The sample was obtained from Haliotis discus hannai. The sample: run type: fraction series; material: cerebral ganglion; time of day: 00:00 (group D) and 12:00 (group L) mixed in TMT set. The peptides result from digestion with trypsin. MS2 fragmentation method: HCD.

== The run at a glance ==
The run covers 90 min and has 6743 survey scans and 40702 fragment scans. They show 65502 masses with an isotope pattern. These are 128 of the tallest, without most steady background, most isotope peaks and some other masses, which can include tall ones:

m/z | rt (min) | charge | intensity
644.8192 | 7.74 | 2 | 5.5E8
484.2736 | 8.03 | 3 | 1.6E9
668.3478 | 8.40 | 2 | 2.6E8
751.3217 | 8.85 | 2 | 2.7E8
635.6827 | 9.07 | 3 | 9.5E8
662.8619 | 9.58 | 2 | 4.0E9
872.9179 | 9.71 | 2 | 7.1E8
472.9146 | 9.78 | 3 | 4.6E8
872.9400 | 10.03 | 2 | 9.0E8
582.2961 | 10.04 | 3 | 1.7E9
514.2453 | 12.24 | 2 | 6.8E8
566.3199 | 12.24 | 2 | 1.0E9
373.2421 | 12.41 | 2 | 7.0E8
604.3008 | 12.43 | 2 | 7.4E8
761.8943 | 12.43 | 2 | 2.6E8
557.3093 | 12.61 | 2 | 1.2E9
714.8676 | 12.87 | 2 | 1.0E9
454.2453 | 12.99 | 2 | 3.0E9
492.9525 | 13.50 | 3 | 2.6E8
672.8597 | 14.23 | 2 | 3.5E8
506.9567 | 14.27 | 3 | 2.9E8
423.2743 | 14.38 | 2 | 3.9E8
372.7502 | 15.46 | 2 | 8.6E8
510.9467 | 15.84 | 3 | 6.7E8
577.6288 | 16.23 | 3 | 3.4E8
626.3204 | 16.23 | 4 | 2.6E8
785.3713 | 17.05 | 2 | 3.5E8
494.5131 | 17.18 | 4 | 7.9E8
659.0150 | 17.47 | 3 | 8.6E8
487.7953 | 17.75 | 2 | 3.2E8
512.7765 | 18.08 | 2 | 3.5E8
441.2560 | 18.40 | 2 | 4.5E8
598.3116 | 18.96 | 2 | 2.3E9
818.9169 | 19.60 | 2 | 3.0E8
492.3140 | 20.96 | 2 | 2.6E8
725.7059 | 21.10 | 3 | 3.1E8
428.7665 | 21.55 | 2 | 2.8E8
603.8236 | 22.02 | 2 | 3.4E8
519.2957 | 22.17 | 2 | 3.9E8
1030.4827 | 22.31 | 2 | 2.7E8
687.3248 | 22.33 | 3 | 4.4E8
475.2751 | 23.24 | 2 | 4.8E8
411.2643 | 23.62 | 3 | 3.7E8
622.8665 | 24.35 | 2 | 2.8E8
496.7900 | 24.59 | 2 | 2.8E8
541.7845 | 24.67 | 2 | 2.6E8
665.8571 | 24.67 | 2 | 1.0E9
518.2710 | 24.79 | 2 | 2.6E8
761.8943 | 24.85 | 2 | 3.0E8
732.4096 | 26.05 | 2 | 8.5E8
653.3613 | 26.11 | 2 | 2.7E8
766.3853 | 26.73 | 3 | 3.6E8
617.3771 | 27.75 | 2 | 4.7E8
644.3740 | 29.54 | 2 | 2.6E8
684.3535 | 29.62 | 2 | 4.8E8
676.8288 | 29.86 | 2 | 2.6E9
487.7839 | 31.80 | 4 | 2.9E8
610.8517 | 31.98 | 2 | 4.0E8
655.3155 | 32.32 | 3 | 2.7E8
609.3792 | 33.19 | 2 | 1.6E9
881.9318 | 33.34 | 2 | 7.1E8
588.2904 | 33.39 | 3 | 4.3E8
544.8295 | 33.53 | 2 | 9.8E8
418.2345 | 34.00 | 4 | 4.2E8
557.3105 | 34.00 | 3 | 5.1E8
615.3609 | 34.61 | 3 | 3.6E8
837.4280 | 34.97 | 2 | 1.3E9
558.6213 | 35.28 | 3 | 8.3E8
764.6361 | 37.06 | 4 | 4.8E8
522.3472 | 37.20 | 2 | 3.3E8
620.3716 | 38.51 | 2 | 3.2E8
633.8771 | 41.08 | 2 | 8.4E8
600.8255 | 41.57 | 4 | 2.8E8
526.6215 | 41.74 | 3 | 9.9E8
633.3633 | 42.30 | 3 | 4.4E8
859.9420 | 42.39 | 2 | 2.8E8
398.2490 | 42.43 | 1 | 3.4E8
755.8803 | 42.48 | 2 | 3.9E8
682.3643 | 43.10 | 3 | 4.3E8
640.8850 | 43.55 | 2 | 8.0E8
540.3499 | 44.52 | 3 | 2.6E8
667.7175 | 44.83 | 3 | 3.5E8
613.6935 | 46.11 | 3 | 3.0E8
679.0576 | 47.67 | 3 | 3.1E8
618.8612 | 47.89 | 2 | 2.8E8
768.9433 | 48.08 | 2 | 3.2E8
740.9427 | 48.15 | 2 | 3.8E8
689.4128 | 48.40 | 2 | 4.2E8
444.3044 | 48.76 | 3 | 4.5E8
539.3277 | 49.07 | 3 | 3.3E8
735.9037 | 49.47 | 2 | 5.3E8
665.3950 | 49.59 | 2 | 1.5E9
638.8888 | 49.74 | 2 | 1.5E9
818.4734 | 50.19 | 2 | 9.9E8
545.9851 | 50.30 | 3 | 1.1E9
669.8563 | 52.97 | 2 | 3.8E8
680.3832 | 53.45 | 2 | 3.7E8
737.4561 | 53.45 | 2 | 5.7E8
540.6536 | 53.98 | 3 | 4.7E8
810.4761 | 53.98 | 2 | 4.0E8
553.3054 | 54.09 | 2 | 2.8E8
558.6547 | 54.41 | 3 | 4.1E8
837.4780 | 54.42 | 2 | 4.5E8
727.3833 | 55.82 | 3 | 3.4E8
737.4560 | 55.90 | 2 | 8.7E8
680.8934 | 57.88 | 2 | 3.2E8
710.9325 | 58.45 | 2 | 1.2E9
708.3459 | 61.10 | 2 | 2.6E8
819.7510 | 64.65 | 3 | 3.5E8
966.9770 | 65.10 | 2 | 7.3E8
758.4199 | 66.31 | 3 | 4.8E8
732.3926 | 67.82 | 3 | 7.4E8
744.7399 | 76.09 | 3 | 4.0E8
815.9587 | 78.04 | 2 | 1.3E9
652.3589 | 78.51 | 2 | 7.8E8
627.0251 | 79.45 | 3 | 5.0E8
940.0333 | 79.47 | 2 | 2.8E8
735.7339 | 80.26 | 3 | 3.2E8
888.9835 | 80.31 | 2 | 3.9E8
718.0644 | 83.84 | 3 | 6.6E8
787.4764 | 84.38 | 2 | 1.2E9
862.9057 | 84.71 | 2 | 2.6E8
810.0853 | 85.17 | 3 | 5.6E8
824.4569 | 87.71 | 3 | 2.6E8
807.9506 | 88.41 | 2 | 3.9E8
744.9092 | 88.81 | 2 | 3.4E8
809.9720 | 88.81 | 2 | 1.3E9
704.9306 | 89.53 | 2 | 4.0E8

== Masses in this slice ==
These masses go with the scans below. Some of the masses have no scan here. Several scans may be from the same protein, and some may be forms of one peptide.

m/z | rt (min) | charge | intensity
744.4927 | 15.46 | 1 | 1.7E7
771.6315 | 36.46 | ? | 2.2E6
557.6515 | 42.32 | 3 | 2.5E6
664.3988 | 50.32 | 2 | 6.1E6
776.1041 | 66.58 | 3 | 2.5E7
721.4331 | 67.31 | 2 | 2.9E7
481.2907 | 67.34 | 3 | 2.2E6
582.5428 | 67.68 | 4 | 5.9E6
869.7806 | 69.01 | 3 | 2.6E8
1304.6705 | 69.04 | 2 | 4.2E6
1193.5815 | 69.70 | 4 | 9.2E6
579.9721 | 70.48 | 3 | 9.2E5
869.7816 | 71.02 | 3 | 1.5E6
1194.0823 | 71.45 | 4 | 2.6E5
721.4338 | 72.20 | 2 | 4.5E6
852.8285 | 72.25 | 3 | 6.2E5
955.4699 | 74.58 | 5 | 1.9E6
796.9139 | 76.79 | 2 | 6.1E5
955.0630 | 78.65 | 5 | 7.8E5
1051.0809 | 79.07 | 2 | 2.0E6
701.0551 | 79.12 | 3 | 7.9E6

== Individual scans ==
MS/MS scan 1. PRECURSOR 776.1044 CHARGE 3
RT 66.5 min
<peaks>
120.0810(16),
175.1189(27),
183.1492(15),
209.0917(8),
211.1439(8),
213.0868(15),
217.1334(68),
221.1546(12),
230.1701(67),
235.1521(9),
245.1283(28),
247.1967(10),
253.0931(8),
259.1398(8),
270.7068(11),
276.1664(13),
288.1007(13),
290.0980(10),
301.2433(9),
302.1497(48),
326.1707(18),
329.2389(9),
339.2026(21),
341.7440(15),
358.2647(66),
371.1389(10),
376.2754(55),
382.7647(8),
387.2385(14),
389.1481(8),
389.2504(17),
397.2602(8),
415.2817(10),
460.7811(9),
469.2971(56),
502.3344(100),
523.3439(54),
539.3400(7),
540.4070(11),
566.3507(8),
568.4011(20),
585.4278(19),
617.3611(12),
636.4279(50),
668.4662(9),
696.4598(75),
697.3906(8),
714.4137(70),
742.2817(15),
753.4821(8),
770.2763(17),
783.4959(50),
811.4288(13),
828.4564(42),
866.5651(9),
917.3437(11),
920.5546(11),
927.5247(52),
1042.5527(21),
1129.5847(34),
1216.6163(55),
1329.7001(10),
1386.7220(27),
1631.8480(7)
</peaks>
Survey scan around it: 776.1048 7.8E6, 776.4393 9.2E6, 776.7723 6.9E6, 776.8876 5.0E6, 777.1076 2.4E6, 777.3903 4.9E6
Explained peaks:
- 175.1189: y1+ +R
- 276.1664: y2+ +T
- 389.2504: y3+ +I
- 502.3344: y4+ +I
- 617.3611: y5+ +D
- 714.4137: y6+ +P
- 828.4564: y7+ +N
- 927.5247: y8+ +V
- 1042.5527: y9+ +D
- 1129.5847: y10+ +S
- 1216.6163: y11+ +S
- 1329.7001: y12+ +L
- 1386.7220: y13+ +G
- 358.2647: b1+ +(tmt)-K
- 568.4011: b3+ +PL
- 696.4598: b4+ +Q
- 397.2602: b5++ +P
- 259.1398: y2-NH3+
- 697.3906: y6-NH3+
- 811.4288: y7-NH3+
- 540.4070: a3+
- 668.4662: a4+
- 183.1492: internal PL-CO
- 211.1439: internal PL
- 213.0868: internal PD
- 217.1334: internal PF-CO
- 245.1283: internal PF
- 290.0980: internal SSD
- 302.1497: internal PFG
- 326.1707: internal PDI
- 339.2026: internal PLQ
- 120.0810: F immonium
- 230.1701: cleaved tag
Putative peptide: (tmt)-KPLQPFGLSSDVNPDIITR (80%); else K(tmt)PLQPFGLSSDVNPDIITR (20%)

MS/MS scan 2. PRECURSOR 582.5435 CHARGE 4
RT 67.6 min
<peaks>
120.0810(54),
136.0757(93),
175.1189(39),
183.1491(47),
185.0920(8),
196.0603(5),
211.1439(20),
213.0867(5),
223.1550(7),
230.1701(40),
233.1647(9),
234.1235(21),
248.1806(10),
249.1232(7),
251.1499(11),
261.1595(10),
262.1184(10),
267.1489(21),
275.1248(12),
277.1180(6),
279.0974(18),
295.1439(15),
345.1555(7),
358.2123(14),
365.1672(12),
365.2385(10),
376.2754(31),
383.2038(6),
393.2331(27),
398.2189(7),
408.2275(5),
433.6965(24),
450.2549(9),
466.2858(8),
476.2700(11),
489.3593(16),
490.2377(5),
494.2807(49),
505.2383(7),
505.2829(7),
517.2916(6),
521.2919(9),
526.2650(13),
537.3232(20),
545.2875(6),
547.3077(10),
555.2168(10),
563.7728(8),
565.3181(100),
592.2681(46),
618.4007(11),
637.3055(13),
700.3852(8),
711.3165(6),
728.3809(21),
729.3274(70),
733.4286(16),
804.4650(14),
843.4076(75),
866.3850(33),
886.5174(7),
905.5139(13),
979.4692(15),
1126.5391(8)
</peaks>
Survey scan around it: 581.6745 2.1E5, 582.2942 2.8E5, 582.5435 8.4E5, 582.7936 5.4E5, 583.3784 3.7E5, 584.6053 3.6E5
Explained peaks:
- 175.1189: y1+ +R
- 505.2383: y4+ +NTD
- 592.2681: y5+ +S
- 729.3274: y6+ +H
- 365.1672: y6++
- 866.3850: y7+ +H
- 433.6965: y7++
- 979.4692: y8+ +L
- 490.2377: y8++
- 1126.5391: y9+ +F
- 563.7728: y9++
- 637.3055: y10++ +F
- 393.2331: b1+ +(tmt)-Y
- 494.2807: b2+ +T
- 565.3181: b3+ +A
- 728.3809: b4+ +Y
- 843.4076: b5+ +D
- 711.3165: y6-H2O+
- 476.2700: b2-H2O+
- 547.3077: b3-H2O+
- 365.2385: a1+
- 466.2858: a2+
- 537.3232: a3+
- 700.3852: a4+
- 183.1491: internal PI-CO
- 185.0920: internal DP-CO
- 211.1439: internal PI
- 213.0867: internal DP
- 223.1550: internal LH-CO
- 233.1647: internal IF-CO
- 251.1499: internal LH
- 261.1595: internal IF
- 267.1489: internal FF-CO
- 275.1248: internal HH
- 279.0974: internal YD
- 295.1439: internal FF
- 358.2123: internal PIF
- 398.2189: internal FLH
- 408.2275: internal IFF
- 505.2829: internal PIFF
- 545.2875: internal FFLH
- 120.0810: F immonium
- 136.0757: Y immonium
- 230.1701: cleaved tag
Putative peptide: (tmt)-YTAYDPIFFLHHSNTDR as its M+1 isotope (99%)

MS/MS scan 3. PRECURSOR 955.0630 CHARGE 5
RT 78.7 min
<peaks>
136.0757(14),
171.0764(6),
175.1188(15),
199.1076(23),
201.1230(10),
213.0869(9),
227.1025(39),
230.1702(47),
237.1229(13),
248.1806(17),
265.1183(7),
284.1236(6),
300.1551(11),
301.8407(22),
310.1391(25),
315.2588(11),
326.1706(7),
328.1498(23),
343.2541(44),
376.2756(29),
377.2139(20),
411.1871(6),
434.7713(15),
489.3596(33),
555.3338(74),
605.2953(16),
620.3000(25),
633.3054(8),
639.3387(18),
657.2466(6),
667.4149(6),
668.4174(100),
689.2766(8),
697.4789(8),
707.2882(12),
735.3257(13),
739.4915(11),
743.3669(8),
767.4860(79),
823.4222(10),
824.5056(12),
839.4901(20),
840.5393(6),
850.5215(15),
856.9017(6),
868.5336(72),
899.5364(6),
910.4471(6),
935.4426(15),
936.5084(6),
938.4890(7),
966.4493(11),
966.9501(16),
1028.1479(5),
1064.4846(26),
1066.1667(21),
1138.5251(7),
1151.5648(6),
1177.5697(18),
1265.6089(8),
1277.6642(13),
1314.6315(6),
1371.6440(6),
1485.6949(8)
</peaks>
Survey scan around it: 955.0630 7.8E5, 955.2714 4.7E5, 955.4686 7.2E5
Explained peaks:
- 175.1188: y1+ +R
- 377.2139: y3+ +TT
- 620.3000: y5+ +QD
- 735.3257: y6+ +D
- 935.4426: y8+ +TV
- 1064.4846: y9+ +E
- 1177.5697: y10+ +I
- 1314.6315: y11+ +H
- 1371.6440: y12+ +G
- 1485.6949: y13+ +N
- 966.4493: y16++ +PWY
- 1138.5251: y27+++
- 343.2541: b1+ +(tmt)-L
- 555.3338: b3+ +PD
- 668.4174: b4+ +L
- 767.4860: b5+ +V
- 868.5336: b6+ +T
- 850.5215: b6-H2O+
- 315.2588: a1+
- 739.4915: a5+
- 840.5393: a6+
- 199.1076: internal TP
- 201.1230: internal VT
- 213.0869: internal PD
- 227.1025: internal PE
- 237.1229: internal TY-CO
- 265.1183: internal TY
- 310.1391: internal TPE-H2O
- 326.1706: internal PDL
- 328.1498: internal TPE
- 707.2882: internal PETYTD
- 136.0757: Y immonium
- 230.1702: cleaved tag
- 966.9501: y16++ 13C
Putative peptide: (tmt)-LPDLVTPETYTDPSDN(deam)QDK(tmt)HNPWYNGHIETVDQDTTR (20%); else (tmt)-LPDLVTPETYTDPSDNQDK(tmt)HNPWYNGHIETVDQDTTR as its M+1 isotope (15%); else (tmt)-LPDLVTPETYTDPSDNQDK(tmt)HN(deam)PWYNGHIETVDQDTTR (15%); else (tmt)-LPDLVTPETYTDPSDNQDK(tmt)HNPWYN(deam)GHIETVDQDTTR (5%); else anything else (45%)

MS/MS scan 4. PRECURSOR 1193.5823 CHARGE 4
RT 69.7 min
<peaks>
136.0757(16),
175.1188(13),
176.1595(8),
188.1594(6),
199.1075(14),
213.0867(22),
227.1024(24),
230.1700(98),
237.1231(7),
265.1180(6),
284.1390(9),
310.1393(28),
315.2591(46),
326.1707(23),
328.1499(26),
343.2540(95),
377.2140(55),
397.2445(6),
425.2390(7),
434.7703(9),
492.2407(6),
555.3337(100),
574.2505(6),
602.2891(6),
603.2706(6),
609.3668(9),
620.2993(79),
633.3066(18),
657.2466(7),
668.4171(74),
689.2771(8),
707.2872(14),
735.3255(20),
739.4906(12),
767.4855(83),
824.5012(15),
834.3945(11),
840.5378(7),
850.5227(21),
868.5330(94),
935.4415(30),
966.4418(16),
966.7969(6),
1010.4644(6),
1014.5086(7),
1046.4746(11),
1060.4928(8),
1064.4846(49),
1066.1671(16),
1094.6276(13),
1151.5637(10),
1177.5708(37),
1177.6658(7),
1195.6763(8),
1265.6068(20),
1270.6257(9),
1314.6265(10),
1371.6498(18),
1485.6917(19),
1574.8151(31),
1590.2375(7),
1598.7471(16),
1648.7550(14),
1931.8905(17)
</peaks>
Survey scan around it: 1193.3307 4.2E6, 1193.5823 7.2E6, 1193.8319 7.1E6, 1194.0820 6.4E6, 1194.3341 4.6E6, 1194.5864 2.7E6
Explained peaks:
- 175.1188: y1+ +R
- 377.2140: y3+ +TT
- 492.2407: y4+ +D
- 620.2993: y5+ +Q
- 735.3255: y6+ +D
- 834.3945: y7+ +V
- 935.4415: y8+ +T
- 1064.4846: y9+ +E
- 1177.5708: y10+ +I
- 1314.6265: y11+ +H
- 1371.6498: y12+ +G
- 1485.6917: y13+ +N
- 1648.7550: y14+ +Y
- 1931.8905: y16+ +PW
- 966.4418: y16++
- 1270.6257: y19++ +K(tmt)HN
- 1598.7471: y25++
- 1066.1671: y25+++
- 343.2540: b1+ +(tmt)-L
- 555.3337: b3+ +PD
- 668.4171: b4+ +L
- 767.4855: b5+ +V
- 868.5330: b6+ +T
- 1094.6276: b8+ +PE
- 1195.6763: b9+ +T
- 1574.8151: b12+ +YTD
- 602.2891: y5-H2O+
- 603.2706: y5-NH3+
- 1046.4746: y9-H2O+
- 1590.2375: y25-NH3++
- 850.5227: b6-H2O+
- 1177.6658: b9-H2O+
- 315.2591: a1+
- 739.4906: a5+
- 840.5378: a6+
- 199.1075: internal TP
- 213.0867: internal PD
- 227.1024: internal PE
- 237.1231: internal TY-CO
- 265.1180: internal TY
- 284.1390: internal PW
- 310.1393: internal TPE-H2O
- 326.1707: internal PDL
- 328.1499: internal TPE
- 425.2390: internal PDLV
- 609.3668: internal K(tmt)HN
- 657.2466: internal PSDNQD
- 707.2872: internal PETYTD
- 136.0757: Y immonium
- 230.1700: cleaved tag
Putative peptide: (tmt)-LPDLVTPETYTDPSDNQDK(tmt)HNPWYNGHIETVDQDTTR as its M+1 isotope (98%)

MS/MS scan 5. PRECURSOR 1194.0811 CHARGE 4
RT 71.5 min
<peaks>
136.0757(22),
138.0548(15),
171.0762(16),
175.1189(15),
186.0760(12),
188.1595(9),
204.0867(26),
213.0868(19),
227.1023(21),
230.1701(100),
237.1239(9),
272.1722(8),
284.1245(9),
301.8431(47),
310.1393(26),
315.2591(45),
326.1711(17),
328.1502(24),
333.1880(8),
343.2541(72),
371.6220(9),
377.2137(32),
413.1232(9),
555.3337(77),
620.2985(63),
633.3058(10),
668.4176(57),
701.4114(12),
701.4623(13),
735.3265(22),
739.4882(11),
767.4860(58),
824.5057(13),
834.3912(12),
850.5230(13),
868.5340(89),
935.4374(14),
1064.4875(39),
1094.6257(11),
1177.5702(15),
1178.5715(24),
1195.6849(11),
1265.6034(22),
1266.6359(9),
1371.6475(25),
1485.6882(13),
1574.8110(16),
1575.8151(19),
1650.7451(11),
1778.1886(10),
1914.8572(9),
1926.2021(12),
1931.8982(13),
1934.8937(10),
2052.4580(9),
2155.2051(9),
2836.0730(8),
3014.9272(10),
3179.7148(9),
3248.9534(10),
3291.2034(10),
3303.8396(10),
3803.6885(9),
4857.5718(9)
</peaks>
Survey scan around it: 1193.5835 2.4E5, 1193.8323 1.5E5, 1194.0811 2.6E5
Explained peaks:
- 175.1189: y1+ +R
- 377.2137: y3+ +TT
- 620.2985: y5+ +QD
- 735.3265: y6+ +D
- 834.3912: y7+ +V
- 935.4374: y8+ +T
- 1064.4875: y9+ +E
- 1177.5702: y10+ +I
- 1371.6475: y12+ +GH
- 1485.6882: y13+ +N
- 1931.8982: y16+ +PWY
- 343.2541: b1+ +(tmt)-L
- 555.3337: b3+ +PD
- 668.4176: b4+ +L
- 767.4860: b5+ +V
- 868.5340: b6+ +T
- 1094.6257: b8+ +PE
- 1195.6849: b9+ +T
- 1574.8110: b12+ +YTD
- 1914.8572: y16-NH3+
- 850.5230: b6-H2O+
- 315.2591: a1+
- 739.4882: a5+
- 213.0868: internal PD
- 227.1023: internal PE
- 310.1393: internal TPE-H2O
- 326.1711: internal PDL
- 328.1502: internal TPE
- 136.0757: Y immonium
- 230.1701: cleaved tag
- 1178.5715: y10+ 13C
- 1575.8151: b12+ 13C
Putative peptide: (tmt)-LPDLVTPETYTDPSDNQDK(tmt)HNPWYNGHIETVDQDTTR as its M+3 isotope (60%); else (tmt)-LPDLVTPETYTDPSDN(deam)QDK(tmt)HNPWYNGHIETVDQDTTR as its M+2 isotope (15%); else (tmt)-LPDLVTPETYTDPSDNQDK(tmt)HN(deam)PWYNGHIETVDQDTTR as its M+2 isotope (15%)

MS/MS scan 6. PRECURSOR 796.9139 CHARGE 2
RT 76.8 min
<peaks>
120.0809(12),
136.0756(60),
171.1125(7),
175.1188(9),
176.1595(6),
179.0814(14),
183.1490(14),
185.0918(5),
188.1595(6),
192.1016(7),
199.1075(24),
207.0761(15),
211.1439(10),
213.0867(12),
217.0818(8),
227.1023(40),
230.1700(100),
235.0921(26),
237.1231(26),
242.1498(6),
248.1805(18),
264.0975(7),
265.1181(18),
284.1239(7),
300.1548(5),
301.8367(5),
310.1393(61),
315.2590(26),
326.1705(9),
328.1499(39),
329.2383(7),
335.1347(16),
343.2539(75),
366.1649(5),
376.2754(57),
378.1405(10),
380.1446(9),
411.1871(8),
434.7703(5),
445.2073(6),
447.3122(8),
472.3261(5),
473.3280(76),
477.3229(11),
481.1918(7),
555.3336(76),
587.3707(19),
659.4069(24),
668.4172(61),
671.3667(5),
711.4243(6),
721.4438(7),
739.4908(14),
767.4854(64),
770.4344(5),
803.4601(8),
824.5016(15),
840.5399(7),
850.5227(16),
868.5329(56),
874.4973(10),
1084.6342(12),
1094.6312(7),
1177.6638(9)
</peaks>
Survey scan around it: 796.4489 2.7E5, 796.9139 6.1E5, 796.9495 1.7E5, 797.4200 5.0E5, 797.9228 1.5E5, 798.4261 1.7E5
Explained peaks:
- 235.0921: y2+ +TD
- 343.2539: b1+ +(tmt)-L
- 555.3336: b3+ +PD
- 668.4172: b4+ +L
- 767.4854: b5+ +V
- 868.5329: b6+ +T
- 1094.6312: b8+ +PE
- 217.0818: y2-H2O+
- 380.1446: y3-H2O+
- 481.1918: y4-H2O+
- 850.5227: b6-H2O+
- 1177.6638: b9-H2O+
- 315.2590: a1+
- 739.4908: a5+
- 840.5399: a6+
- 310.1393: internal TPE-H2O
- 326.1705: internal PDL
- 328.1499: internal TPE
- 366.1649: internal TYT
- 136.0756: Y immonium
- 230.1700: cleaved tag
Putative peptide: (tmt)-LPDLVTPETYTD (99%)

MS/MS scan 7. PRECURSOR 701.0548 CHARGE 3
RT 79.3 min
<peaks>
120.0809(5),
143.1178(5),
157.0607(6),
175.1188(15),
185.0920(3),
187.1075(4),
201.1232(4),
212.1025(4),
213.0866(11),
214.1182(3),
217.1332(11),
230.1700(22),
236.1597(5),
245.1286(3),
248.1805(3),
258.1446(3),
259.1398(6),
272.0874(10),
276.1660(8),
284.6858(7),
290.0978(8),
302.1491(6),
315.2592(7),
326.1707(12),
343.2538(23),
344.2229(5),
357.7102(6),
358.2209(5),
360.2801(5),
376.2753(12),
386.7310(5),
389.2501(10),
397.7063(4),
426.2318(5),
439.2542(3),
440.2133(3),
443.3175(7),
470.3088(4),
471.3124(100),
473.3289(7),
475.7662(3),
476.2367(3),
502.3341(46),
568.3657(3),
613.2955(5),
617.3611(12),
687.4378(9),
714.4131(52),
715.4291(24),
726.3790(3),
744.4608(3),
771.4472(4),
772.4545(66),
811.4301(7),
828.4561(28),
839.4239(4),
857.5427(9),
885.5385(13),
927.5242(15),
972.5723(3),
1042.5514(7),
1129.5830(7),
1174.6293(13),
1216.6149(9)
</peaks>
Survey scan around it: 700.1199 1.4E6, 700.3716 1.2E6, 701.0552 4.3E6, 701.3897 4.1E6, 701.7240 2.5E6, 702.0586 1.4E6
Explained peaks:
- 175.1188: y1+ +R
- 276.1660: y2+ +T
- 389.2501: y3+ +I
- 502.3341: y4+ +I
- 617.3611: y5+ +D
- 714.4131: y6+ +P
- 357.7102: y6++
- 828.4561: y7+ +N
- 927.5242: y8+ +V
- 1042.5514: y9+ +D
- 1129.5830: y10+ +S
- 1216.6149: y11+ +S
- 343.2538: b1+ +(tmt)-L
- 471.3124: b2+ +Q
- 568.3657: b3+ +P
- 715.4291: b4+ +F
- 772.4545: b5+ +G
- 885.5385: b6+ +L
- 972.5723: b7+ +S
- 1174.6293: b9+ +SD
- 259.1398: y2-NH3+
- 811.4301: y7-NH3+
- 315.2592: a1+
- 443.3175: a2+
- 687.4378: a4+
- 744.4608: a5+
- 857.5427: a6+
- 185.0920: internal PD-CO
- 201.1232: internal LS
- 212.1025: internal NP
- 213.0866: internal PD
- 214.1182: internal VN
- 217.1332: internal PF-CO
- 245.1286: internal PF
- 258.1446: internal GLS
- 272.0874: internal SSD-H2O
- 290.0978: internal SSD
- 302.1491: internal PFG
- 326.1707: internal PDI
- 439.2542: internal PDII
- 440.2133: internal NPDI
- 120.0809: F immonium
- 230.1700: cleaved tag
Putative peptide: (tmt)-LQPFGLSSDVNPDIITR (99%)

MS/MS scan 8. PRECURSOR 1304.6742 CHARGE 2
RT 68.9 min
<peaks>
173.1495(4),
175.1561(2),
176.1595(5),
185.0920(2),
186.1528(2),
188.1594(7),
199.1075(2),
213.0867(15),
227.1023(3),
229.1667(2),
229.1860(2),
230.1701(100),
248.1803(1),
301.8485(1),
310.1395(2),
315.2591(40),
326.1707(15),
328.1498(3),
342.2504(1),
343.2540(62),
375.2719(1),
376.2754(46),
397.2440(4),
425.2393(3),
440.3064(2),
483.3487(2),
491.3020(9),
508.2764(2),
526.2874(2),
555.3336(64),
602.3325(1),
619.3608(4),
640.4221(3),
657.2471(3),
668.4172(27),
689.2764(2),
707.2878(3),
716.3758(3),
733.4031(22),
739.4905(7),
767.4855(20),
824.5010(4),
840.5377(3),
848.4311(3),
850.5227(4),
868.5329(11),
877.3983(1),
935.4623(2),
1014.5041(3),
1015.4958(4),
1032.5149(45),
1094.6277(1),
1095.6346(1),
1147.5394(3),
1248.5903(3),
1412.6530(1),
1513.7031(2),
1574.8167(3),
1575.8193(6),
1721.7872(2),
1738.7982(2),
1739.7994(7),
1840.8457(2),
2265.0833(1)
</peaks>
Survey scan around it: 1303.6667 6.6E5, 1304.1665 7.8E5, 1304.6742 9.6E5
Explained peaks:
- 376.2754: y1+ +K(tmt)
- 491.3020: y2+ +D
- 619.3608: y3+ +Q
- 733.4031: y4+ +N
- 848.4311: y5+ +D
- 935.4623: y6+ +S
- 1032.5149: y7+ +P
- 1147.5394: y8+ +D
- 1248.5903: y9+ +T
- 1738.7982: y13+
- 343.2540: b1+ +(tmt)-L
- 440.3064: b2+ +P
- 555.3336: b3+ +D
- 668.4172: b4+ +L
- 767.4855: b5+ +V
- 868.5329: b6+ +T
- 1094.6277: b8+ +PE
- 1574.8167: b12+
- 602.3325: y3-NH3+
- 716.3758: y4-NH3+
- 1014.5041: y7-H2O+
- 1015.4958: y7-NH3+
- 850.5227: b6-H2O+
- 315.2591: a1+
- 640.4221: a4+
- 739.4905: a5+
- 840.5377: a6+
- 185.0920: internal PS
- 199.1075: internal TP
- 213.0867: internal PD
- 227.1023: internal PE
- 310.1395: internal TPE-H2O
- 326.1707: internal PDL
- 328.1498: internal TPE
- 425.2393: internal PDLV
- 526.2874: internal PDLVT
- 657.2471: internal PSDNQD
- 707.2878: internal PETYTD
- 230.1701: cleaved tag
- 1095.6346: b8+ 13C
- 1575.8193: b12+ 13C
- 1739.7994: y13+ 13C
Putative peptide: (tmt)-LPDLVTPETYTDPSDNQDK(tmt) as its M+2 isotope (99%)

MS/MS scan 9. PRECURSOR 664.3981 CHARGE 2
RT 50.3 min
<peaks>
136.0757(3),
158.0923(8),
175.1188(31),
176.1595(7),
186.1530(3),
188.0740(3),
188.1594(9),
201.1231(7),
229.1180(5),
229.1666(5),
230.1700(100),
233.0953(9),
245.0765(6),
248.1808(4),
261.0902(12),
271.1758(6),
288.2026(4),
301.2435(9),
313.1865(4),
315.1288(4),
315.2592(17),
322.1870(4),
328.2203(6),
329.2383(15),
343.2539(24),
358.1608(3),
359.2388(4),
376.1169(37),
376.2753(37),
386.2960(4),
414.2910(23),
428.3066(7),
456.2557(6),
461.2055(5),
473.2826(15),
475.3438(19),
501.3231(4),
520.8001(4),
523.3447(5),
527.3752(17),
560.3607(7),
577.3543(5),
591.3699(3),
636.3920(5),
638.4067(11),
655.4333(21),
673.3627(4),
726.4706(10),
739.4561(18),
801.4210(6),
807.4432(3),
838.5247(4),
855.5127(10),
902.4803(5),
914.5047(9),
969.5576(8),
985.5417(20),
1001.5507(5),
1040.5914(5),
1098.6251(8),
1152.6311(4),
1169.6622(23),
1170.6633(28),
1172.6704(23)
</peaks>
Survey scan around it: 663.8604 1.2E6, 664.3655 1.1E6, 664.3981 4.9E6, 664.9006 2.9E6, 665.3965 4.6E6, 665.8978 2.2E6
Explained peaks:
- 175.1188: y1+ +R
- 288.2026: y2+ +L
- 359.2388: y3+ +A
- 473.2826: y4+ +N
- 673.3627: y6+ +AE
- 801.4210: y7+ +Q
- 914.5047: y8+ +L
- 985.5417: y9+ +A
- 343.2539: b1+ +(tmt)-L
- 414.2910: b2+ +A
- 527.3752: b3+ +L
- 655.4333: b4+ +Q
- 726.4706: b5+ +A
- 855.5127: b6+ +E
- 969.5576: b7+ +N
- 1040.5914: b8+ +A
- 158.0923: y1-NH3+
- 271.1758: y2-NH3+
- 456.2557: y4-NH3+
- 638.4067: b4-NH3+
- 315.2592: a1+
- 386.2960: a2+
- 313.1865: internal ALQ
- 315.1288: internal AEN
- 230.1700: cleaved tag
Putative peptide: (tmt)-LALQAENALR (99%)

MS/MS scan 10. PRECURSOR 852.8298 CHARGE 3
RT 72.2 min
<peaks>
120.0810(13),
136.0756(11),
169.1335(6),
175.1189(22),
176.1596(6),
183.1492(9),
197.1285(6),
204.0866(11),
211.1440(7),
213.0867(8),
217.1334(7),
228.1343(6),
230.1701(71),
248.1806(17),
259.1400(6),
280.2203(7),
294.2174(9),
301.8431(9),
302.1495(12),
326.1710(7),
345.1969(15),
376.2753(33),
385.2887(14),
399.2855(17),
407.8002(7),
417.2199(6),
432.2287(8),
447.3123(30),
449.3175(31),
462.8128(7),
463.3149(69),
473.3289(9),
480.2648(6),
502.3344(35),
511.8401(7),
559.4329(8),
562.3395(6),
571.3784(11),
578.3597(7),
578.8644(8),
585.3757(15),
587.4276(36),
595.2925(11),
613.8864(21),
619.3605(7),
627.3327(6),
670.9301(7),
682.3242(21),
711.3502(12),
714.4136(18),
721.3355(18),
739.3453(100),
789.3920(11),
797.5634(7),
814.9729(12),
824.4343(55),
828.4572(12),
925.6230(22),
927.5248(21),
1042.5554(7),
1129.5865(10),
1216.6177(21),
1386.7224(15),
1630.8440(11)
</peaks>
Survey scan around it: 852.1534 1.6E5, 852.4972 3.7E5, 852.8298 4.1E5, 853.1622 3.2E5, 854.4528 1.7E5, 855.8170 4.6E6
Explained peaks:
- 175.1189: y1+ +R
- 502.3344: y4+ +IIT
- 714.4136: y6+ +PD
- 828.4572: y7+ +N
- 927.5248: y8+ +V
- 1042.5554: y9+ +D
- 1129.5865: y10+ +S
- 1216.6177: y11+ +S
- 1386.7224: y13+ +GL
- 1630.8440: y15+ +PF
- 587.4276: b1+ +(tmt)-K(tmt)
- 294.2174: b1++
- 797.5634: b3+ +PL
- 399.2855: b3++
- 925.6230: b4+ +Q
- 463.3149: b4++
- 511.8401: b5++ +P
- 585.3757: b6++ +F
- 613.8864: b7++ +G
- 814.9729: b11++
- 259.1400: y2-NH3+
- 559.4329: a1+
- 302.1495: internal PFG
- 326.1710: internal PDI
- 120.0810: F immonium
- 230.1701: cleaved tag
Putative peptide: (tmt)-K(tmt)PLQPFGLSSDVNPDIITR as its M+1 isotope (99%)

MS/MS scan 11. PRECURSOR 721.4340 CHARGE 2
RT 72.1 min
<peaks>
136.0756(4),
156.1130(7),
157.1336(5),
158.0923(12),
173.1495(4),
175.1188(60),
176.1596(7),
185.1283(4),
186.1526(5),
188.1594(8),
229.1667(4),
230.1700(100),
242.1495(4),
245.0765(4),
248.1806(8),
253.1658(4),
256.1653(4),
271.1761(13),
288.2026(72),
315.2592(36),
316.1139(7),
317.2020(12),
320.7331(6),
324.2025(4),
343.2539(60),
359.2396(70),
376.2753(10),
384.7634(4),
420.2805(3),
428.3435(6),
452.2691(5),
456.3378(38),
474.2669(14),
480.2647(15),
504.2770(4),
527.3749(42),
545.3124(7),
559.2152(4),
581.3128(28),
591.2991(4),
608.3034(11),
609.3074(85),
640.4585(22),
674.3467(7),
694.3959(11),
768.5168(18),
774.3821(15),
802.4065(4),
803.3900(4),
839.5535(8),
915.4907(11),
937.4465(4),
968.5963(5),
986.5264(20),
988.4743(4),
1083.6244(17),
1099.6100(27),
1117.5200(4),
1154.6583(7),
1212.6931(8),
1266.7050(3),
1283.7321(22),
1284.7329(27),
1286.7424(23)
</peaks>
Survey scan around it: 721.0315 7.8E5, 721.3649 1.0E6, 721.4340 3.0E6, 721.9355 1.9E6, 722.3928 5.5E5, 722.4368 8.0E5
Relative to scan 9, the neutral mass is about 114.07 Da heavier. The peaks in common include scan 9's b1+, y1+, y2+ and y3+. Shifted by that mass: that scan's b7+ to 1083.6244 (b8+ here), b8+ to 1154.6583 (b9+ here), y7+ to 915.4907 (y8+ here), y9+ to 1099.6100 (y10+ here).
Explained peaks:
- 175.1188: y1+ +R
- 288.2026: y2+ +L
- 359.2396: y3+ +A
- 474.2669: y4+ +N(deam)
- 674.3467: y6+ +AE
- 802.4065: y7+ +Q
- 915.4907: y8+ +L
- 986.5264: y9+ +A
- 1099.6100: y10+ +L
- 343.2539: b1+ +(tmt)-L
- 456.3378: b2+ +L
- 527.3749: b3+ +A
- 640.4585: b4+ +L
- 768.5168: b5+ +Q
- 839.5535: b6+ +A
- 968.5963: b7+ +E
- 1083.6244: b8+ +N(deam)
- 1154.6583: b9+ +A
- 158.0923: y1-NH3+
- 271.1761: y2-NH3+
- 315.2592: a1+
- 428.3435: a2+
- 157.1336: internal LA-CO
- 185.1283: internal LA
- 242.1495: internal LQ
- 245.0765: internal EN(deam)
- 316.1139: internal AEN(deam)
- 230.1700: cleaved tag
Putative peptide: (tmt)-LLALQAEN(deam)ALR (99%)

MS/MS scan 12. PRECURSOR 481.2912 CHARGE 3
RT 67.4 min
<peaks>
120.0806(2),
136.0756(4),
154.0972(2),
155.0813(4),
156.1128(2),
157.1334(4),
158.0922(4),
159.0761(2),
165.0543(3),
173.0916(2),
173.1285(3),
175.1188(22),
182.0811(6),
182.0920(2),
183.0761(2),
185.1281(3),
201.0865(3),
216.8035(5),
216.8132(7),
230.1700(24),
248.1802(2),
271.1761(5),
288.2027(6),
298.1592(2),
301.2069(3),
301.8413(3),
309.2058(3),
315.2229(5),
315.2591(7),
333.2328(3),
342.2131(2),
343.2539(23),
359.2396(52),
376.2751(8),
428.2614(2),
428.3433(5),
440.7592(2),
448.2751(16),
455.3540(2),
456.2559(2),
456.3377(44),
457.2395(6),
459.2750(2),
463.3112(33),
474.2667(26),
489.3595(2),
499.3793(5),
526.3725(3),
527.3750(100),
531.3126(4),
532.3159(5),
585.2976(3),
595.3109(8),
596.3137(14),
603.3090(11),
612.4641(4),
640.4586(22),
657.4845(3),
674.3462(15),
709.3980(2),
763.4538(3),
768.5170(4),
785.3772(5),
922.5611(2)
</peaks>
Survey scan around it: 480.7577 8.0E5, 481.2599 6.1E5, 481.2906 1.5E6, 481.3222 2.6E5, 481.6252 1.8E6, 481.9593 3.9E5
Same neutral mass as scan 11, in a different charge state, but 5 min earlier. Recurring here: that scan's b3+, b4+, b5+, y1+, y2+, y3+, y4+ and y6+.
Explained peaks:
- 175.1188: y1+ +R
- 288.2027: y2+ +L
- 359.2396: y3+ +A
- 474.2667: y4+ +N(deam)
- 603.3090: y5+ +E
- 674.3462: y6+ +A
- 343.2539: b1+ +(tmt)-L
- 456.3377: b2+ +L
- 527.3750: b3+ +A
- 640.4586: b4+ +L
- 768.5170: b5+ +Q
- 158.0922: y1-NH3+
- 271.1761: y2-NH3+
- 342.2131: y3-NH3+
- 456.2559: y4-H2O+
- 457.2395: y4-NH3+
- 585.2976: y5-H2O+
- 785.3772: y7-NH3+
- 315.2591: a1+
- 428.3433: a2+
- 499.3793: a3+
- 612.4641: a4+
- 157.1334: internal LA-CO
- 173.0916: internal AE-CO
- 183.0761: internal AE-H2O
- 185.1281: internal LA
- 201.0865: internal AE
- 230.1700: cleaved tag
Putative peptide: (tmt)-LLALQAEN(deam)ALR (99%)

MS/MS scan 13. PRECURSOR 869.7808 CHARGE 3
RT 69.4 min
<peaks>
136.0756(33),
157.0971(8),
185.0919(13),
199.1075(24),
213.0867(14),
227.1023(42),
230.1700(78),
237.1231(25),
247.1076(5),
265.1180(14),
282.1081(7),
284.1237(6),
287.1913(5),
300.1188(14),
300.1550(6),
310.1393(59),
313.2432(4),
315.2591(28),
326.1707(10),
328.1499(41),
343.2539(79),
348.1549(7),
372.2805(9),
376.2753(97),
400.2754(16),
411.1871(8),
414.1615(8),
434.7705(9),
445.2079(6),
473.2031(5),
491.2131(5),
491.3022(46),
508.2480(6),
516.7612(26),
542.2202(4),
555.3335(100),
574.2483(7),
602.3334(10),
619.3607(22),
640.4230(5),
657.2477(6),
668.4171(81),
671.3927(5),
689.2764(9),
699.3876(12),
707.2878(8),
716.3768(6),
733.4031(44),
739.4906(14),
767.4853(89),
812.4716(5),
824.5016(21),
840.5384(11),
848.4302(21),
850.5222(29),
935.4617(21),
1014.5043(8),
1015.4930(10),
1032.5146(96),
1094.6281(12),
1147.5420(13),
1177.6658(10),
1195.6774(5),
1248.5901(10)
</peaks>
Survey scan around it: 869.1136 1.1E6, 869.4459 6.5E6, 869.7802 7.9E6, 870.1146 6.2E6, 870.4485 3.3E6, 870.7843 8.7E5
Explained peaks:
- 376.2753: y1+ +K(tmt)
- 491.3022: y2+ +D
- 619.3607: y3+ +Q
- 733.4031: y4+ +N
- 848.4302: y5+ +D
- 935.4617: y6+ +S
- 1032.5146: y7+ +P
- 516.7612: y7++
- 1147.5420: y8+ +D
- 1248.5901: y9+ +T
- 343.2539: b1+ +(tmt)-L
- 555.3335: b3+ +PD
- 668.4171: b4+ +L
- 767.4853: b5+ +V
- 1094.6281: b8+ +TPE
- 1195.6774: b9+ +T
- 602.3334: y3-NH3+
- 716.3768: y4-NH3+
- 1014.5043: y7-H2O+
- 1015.4930: y7-NH3+
- 508.2480: y7-NH3++
- 850.5222: b6-H2O+
- 1177.6658: b9-H2O+
- 315.2591: a1+
- 640.4230: a4+
- 739.4906: a5+
- 157.0971: internal PS-CO
- 185.0919: internal PS
- 199.1075: internal TP
- 213.0867: internal PD
- 227.1023: internal PE
- 237.1231: internal TY-CO
- 247.1076: internal TY-H2O
- 265.1180: internal TY
- 282.1081: internal DPS-H2O
- 300.1188: internal DPS
- 310.1393: internal TPE-H2O
- 326.1707: internal PDL
- 328.1499: internal TPE
- 414.1615: internal PSDN
- 491.2131: internal PETY
- 542.2202: internal PSDNQ
- 657.2477: internal PSDNQD
- 707.2878: internal PETYTD
- 136.0756: Y immonium
- 230.1700: cleaved tag
Putative peptide: (tmt)-LPDLVTPETYTDPSDNQDK(tmt) as its M+1 isotope (99%)

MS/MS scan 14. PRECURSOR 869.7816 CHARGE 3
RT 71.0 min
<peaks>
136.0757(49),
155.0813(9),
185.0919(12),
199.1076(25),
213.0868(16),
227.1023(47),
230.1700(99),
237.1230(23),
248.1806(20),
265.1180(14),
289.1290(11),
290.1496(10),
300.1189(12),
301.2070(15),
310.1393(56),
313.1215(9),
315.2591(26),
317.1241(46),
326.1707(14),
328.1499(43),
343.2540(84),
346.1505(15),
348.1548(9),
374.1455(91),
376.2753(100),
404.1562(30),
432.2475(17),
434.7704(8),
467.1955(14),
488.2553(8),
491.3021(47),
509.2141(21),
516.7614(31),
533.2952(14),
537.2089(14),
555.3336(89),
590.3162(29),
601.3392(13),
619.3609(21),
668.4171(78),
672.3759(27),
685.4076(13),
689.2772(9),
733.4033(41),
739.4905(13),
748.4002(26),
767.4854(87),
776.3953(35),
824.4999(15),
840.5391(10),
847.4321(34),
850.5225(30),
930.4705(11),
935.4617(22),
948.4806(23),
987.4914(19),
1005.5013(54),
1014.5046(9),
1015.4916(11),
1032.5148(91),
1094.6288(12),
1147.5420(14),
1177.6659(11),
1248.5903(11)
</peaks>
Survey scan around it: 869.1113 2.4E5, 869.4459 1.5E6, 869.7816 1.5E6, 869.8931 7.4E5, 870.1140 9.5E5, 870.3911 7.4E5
Explained peaks:
- 376.2753: y1+ +K(tmt)
- 491.3021: y2+ +D
- 619.3609: y3+ +Q
- 733.4033: y4+ +N
- 935.4617: y6+ +SD
- 1032.5148: y7+ +P
- 516.7614: y7++
- 1147.5420: y8+ +D
- 1248.5903: y9+ +T
- 343.2540: b1+ +(tmt)-L
- 555.3336: b3+ +PD
- 668.4171: b4+ +L
- 767.4854: b5+ +V
- 1094.6288: b8+ +TPE
- 1014.5046: y7-H2O+
- 1015.4916: y7-NH3+
- 850.5225: b6-H2O+
- 1177.6659: b9-H2O+
- 315.2591: a1+
- 739.4905: a5+
- 185.0919: internal PS
- 199.1076: internal TP
- 213.0868: internal PD
- 227.1023: internal PE
- 237.1230: internal TY-CO
- 265.1180: internal TY
- 300.1189: internal DPS
- 310.1393: internal TPE-H2O
- 326.1707: internal PDL
- 328.1499: internal TPE
- 136.0757: Y immonium
- 230.1700: cleaved tag
Putative peptide: (tmt)-LPDLVTPETYTDPSDNQDK(tmt) as its M+1 isotope (99%)

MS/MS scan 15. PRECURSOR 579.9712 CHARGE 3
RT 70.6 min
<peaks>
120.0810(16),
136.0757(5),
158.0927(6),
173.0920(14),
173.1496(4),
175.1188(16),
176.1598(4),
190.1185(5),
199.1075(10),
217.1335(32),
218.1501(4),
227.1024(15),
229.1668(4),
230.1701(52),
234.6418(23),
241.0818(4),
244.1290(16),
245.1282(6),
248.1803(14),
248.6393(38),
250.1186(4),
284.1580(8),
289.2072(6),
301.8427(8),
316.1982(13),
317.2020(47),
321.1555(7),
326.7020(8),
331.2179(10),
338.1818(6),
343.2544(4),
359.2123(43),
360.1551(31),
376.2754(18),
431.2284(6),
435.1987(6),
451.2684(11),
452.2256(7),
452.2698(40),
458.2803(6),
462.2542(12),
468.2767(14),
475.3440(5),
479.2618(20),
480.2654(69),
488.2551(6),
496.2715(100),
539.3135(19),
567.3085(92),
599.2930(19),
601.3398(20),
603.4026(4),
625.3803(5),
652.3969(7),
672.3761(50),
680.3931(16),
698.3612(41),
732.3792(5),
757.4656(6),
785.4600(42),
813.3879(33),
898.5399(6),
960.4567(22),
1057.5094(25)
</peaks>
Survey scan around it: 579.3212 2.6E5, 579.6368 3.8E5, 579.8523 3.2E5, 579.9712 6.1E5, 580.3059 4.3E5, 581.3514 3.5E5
Explained peaks:
- 175.1188: y1+ +R
- 338.1818: y2+ +Y
- 452.2256: y3+ +N
- 599.2930: y4+ +F
- 698.3612: y5+ +V
- 813.3879: y6+ +D
- 960.4567: y7+ +F
- 1057.5094: y8+ +P
- 359.2123: b1+ +(tmt)-E
- 496.2715: b2+ +H
- 248.6393: b2++
- 567.3085: b3+ +A
- 284.1580: b3++
- 680.3931: b4+ +I
- 158.0927: y1-NH3+
- 321.1555: y2-NH3+
- 435.1987: y3-NH3+
- 331.2179: a1+
- 468.2767: a2+
- 539.3135: a3+
- 652.3969: a4+
- 217.1335: internal PF-CO
- 245.1282: internal PF
- 360.1551: internal PFD
- 120.0810: F immonium
- 136.0757: Y immonium
- 230.1701: cleaved tag
Putative peptide: (tmt)-EHAIPFDVFNYR as its M+1 isotope (99%)

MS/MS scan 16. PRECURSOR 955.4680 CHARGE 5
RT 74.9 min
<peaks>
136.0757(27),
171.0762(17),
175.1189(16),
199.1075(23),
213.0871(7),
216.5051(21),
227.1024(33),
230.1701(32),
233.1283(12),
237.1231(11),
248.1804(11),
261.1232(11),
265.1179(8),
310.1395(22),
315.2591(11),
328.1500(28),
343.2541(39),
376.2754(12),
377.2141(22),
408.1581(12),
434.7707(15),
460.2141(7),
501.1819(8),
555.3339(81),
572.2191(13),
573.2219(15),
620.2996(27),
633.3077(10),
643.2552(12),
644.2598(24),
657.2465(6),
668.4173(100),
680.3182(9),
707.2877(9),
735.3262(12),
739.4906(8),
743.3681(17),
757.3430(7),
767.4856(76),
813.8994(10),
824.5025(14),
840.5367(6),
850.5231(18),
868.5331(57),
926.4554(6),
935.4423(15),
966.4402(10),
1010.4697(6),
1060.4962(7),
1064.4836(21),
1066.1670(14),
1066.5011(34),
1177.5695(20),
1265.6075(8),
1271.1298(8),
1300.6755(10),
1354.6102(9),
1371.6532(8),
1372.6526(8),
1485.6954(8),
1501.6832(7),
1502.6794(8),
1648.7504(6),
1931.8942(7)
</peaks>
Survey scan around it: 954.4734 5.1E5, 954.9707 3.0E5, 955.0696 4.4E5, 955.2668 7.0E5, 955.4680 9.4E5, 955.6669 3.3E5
Explained peaks:
- 175.1189: y1+ +R
- 377.2141: y3+ +TT
- 620.2996: y5+ +QD
- 735.3262: y6+ +D
- 935.4423: y8+ +TV
- 1064.4836: y9+ +E
- 1177.5695: y10+ +I
- 1371.6532: y12+ +GH
- 1485.6954: y13+ +N
- 1648.7504: y14+ +Y
- 1931.8942: y16+ +PW
- 966.4402: y16++
- 1066.1670: y25+++
- 343.2541: b1+ +(tmt)-L
- 555.3339: b3+ +PD
- 668.4173: b4+ +L
- 767.4856: b5+ +V
- 868.5331: b6+ +T
- 1354.6102: y12-NH3+
- 850.5231: b6-H2O+
- 315.2591: a1+
- 739.4906: a5+
- 840.5367: a6+
- 199.1075: internal TP
- 213.0871: internal PD
- 227.1024: internal PE
- 237.1231: internal TY-CO
- 265.1179: internal TY
- 310.1395: internal TPE-H2O
- 328.1500: internal TPE
- 657.2465: internal PSDNQD
- 707.2877: internal PETYTD
- 136.0757: Y immonium
- 230.1701: cleaved tag
- 1066.5011: y25+++ 13C
- 1372.6526: y12+ 13C
Putative peptide: (tmt)-LPDLVTPETYTDPSDNQDK(tmt)HNPWYNGHIETVDQDTTR as its M+3 isotope (75%); else (tmt)-LPDLVTPETYTDPSDNQDK(tmt)HN(deam)PWYNGHIETVDQDTTR as its M+2 isotope (10%); else anything else (15%)

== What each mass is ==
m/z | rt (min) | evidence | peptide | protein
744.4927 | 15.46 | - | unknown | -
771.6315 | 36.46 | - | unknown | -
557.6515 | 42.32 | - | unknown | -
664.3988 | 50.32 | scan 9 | (tmt)-LALQAENALR | Hemocyanin type 1 (A0A7R6RYX0)
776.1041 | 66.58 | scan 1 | (tmt)-KPLQPFGLSSDVNPDIITR (site uncertain) | Hemocyanin type 1 (A0A7R6RYX0)
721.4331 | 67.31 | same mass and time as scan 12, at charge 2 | (tmt)-LLALQAEN(deam)ALR | Hemocyanin type 1 (A0A7R6RYX0)
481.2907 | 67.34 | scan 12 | (tmt)-LLALQAEN(deam)ALR | Hemocyanin type 1 (A0A7R6RYX0)
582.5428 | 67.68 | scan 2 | (tmt)-YTAYDPIFFLHHSNTDR as its M+1 isotope | Hemocyanin type 1 (A0A7R6RYX0)
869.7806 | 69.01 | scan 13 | (tmt)-LPDLVTPETYTDPSDNQDK(tmt) as its M+1 isotope | Hemocyanin type 1 (A0A7R6RYX0)
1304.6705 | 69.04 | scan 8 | (tmt)-LPDLVTPETYTDPSDNQDK(tmt) as its M+2 isotope | Hemocyanin type 1 (A0A7R6RYX0)
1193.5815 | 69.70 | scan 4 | (tmt)-LPDLVTPETYTDPSDNQDK(tmt)HNPWYNGHIETVDQDTTR as its M+1 isotope | Hemocyanin type 1 (A0A7R6RYX0)
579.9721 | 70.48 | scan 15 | (tmt)-EHAIPFDVFNYR as its M+1 isotope | Hemocyanin type 1 (A0A7R6RYX0)
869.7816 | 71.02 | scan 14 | (tmt)-LPDLVTPETYTDPSDNQDK(tmt) as its M+1 isotope | Hemocyanin type 1 (A0A7R6RYX0)
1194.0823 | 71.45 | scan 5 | (tmt)-LPDLVTPETYTDPSDNQDK(tmt)HNPWYNGHIETVDQDTTR as its M+3 isotope (uncertain) | Hemocyanin type 1 (A0A7R6RYX0)
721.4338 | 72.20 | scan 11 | (tmt)-LLALQAEN(deam)ALR | Hemocyanin type 1 (A0A7R6RYX0)
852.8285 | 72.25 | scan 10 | (tmt)-K(tmt)PLQPFGLSSDVNPDIITR as its M+1 isotope | Hemocyanin type 1 (A0A7R6RYX0)
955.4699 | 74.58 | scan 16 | (tmt)-LPDLVTPETYTDPSDNQDK(tmt)HNPWYNGHIETVDQDTTR as its M+3 isotope (uncertain) | Hemocyanin type 1 (A0A7R6RYX0)
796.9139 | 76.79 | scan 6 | (tmt)-LPDLVTPETYTD | Hemocyanin type 1 (A0A7R6RYX0)
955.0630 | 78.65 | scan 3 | (tmt)-LPDLVTPETYTDPSDN(deam)QDK(tmt)HNPWYNGHIETVDQDTTR (only a guess) | Hemocyanin type 1 (A0A7R6RYX0), if the peptide is right
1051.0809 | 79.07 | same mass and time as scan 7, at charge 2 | (tmt)-LQPFGLSSDVNPDIITR | Hemocyanin type 1 (A0A7R6RYX0)
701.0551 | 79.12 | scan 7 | (tmt)-LQPFGLSSDVNPDIITR | Hemocyanin type 1 (A0A7R6RYX0)

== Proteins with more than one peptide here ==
- Scans 1, 2, 4, 5, 6, 7, 8, 9, 10, 11, 12, 13, 14, 15 and 16: 9 peptides of Hemocyanin type 1 (A0A7R6RYX0, Haliotis discus). These scans cover residues 924-934, 954-990, 1052-1068 and 1096-1126 of its 3420 residues. Scan 3 may belong here too.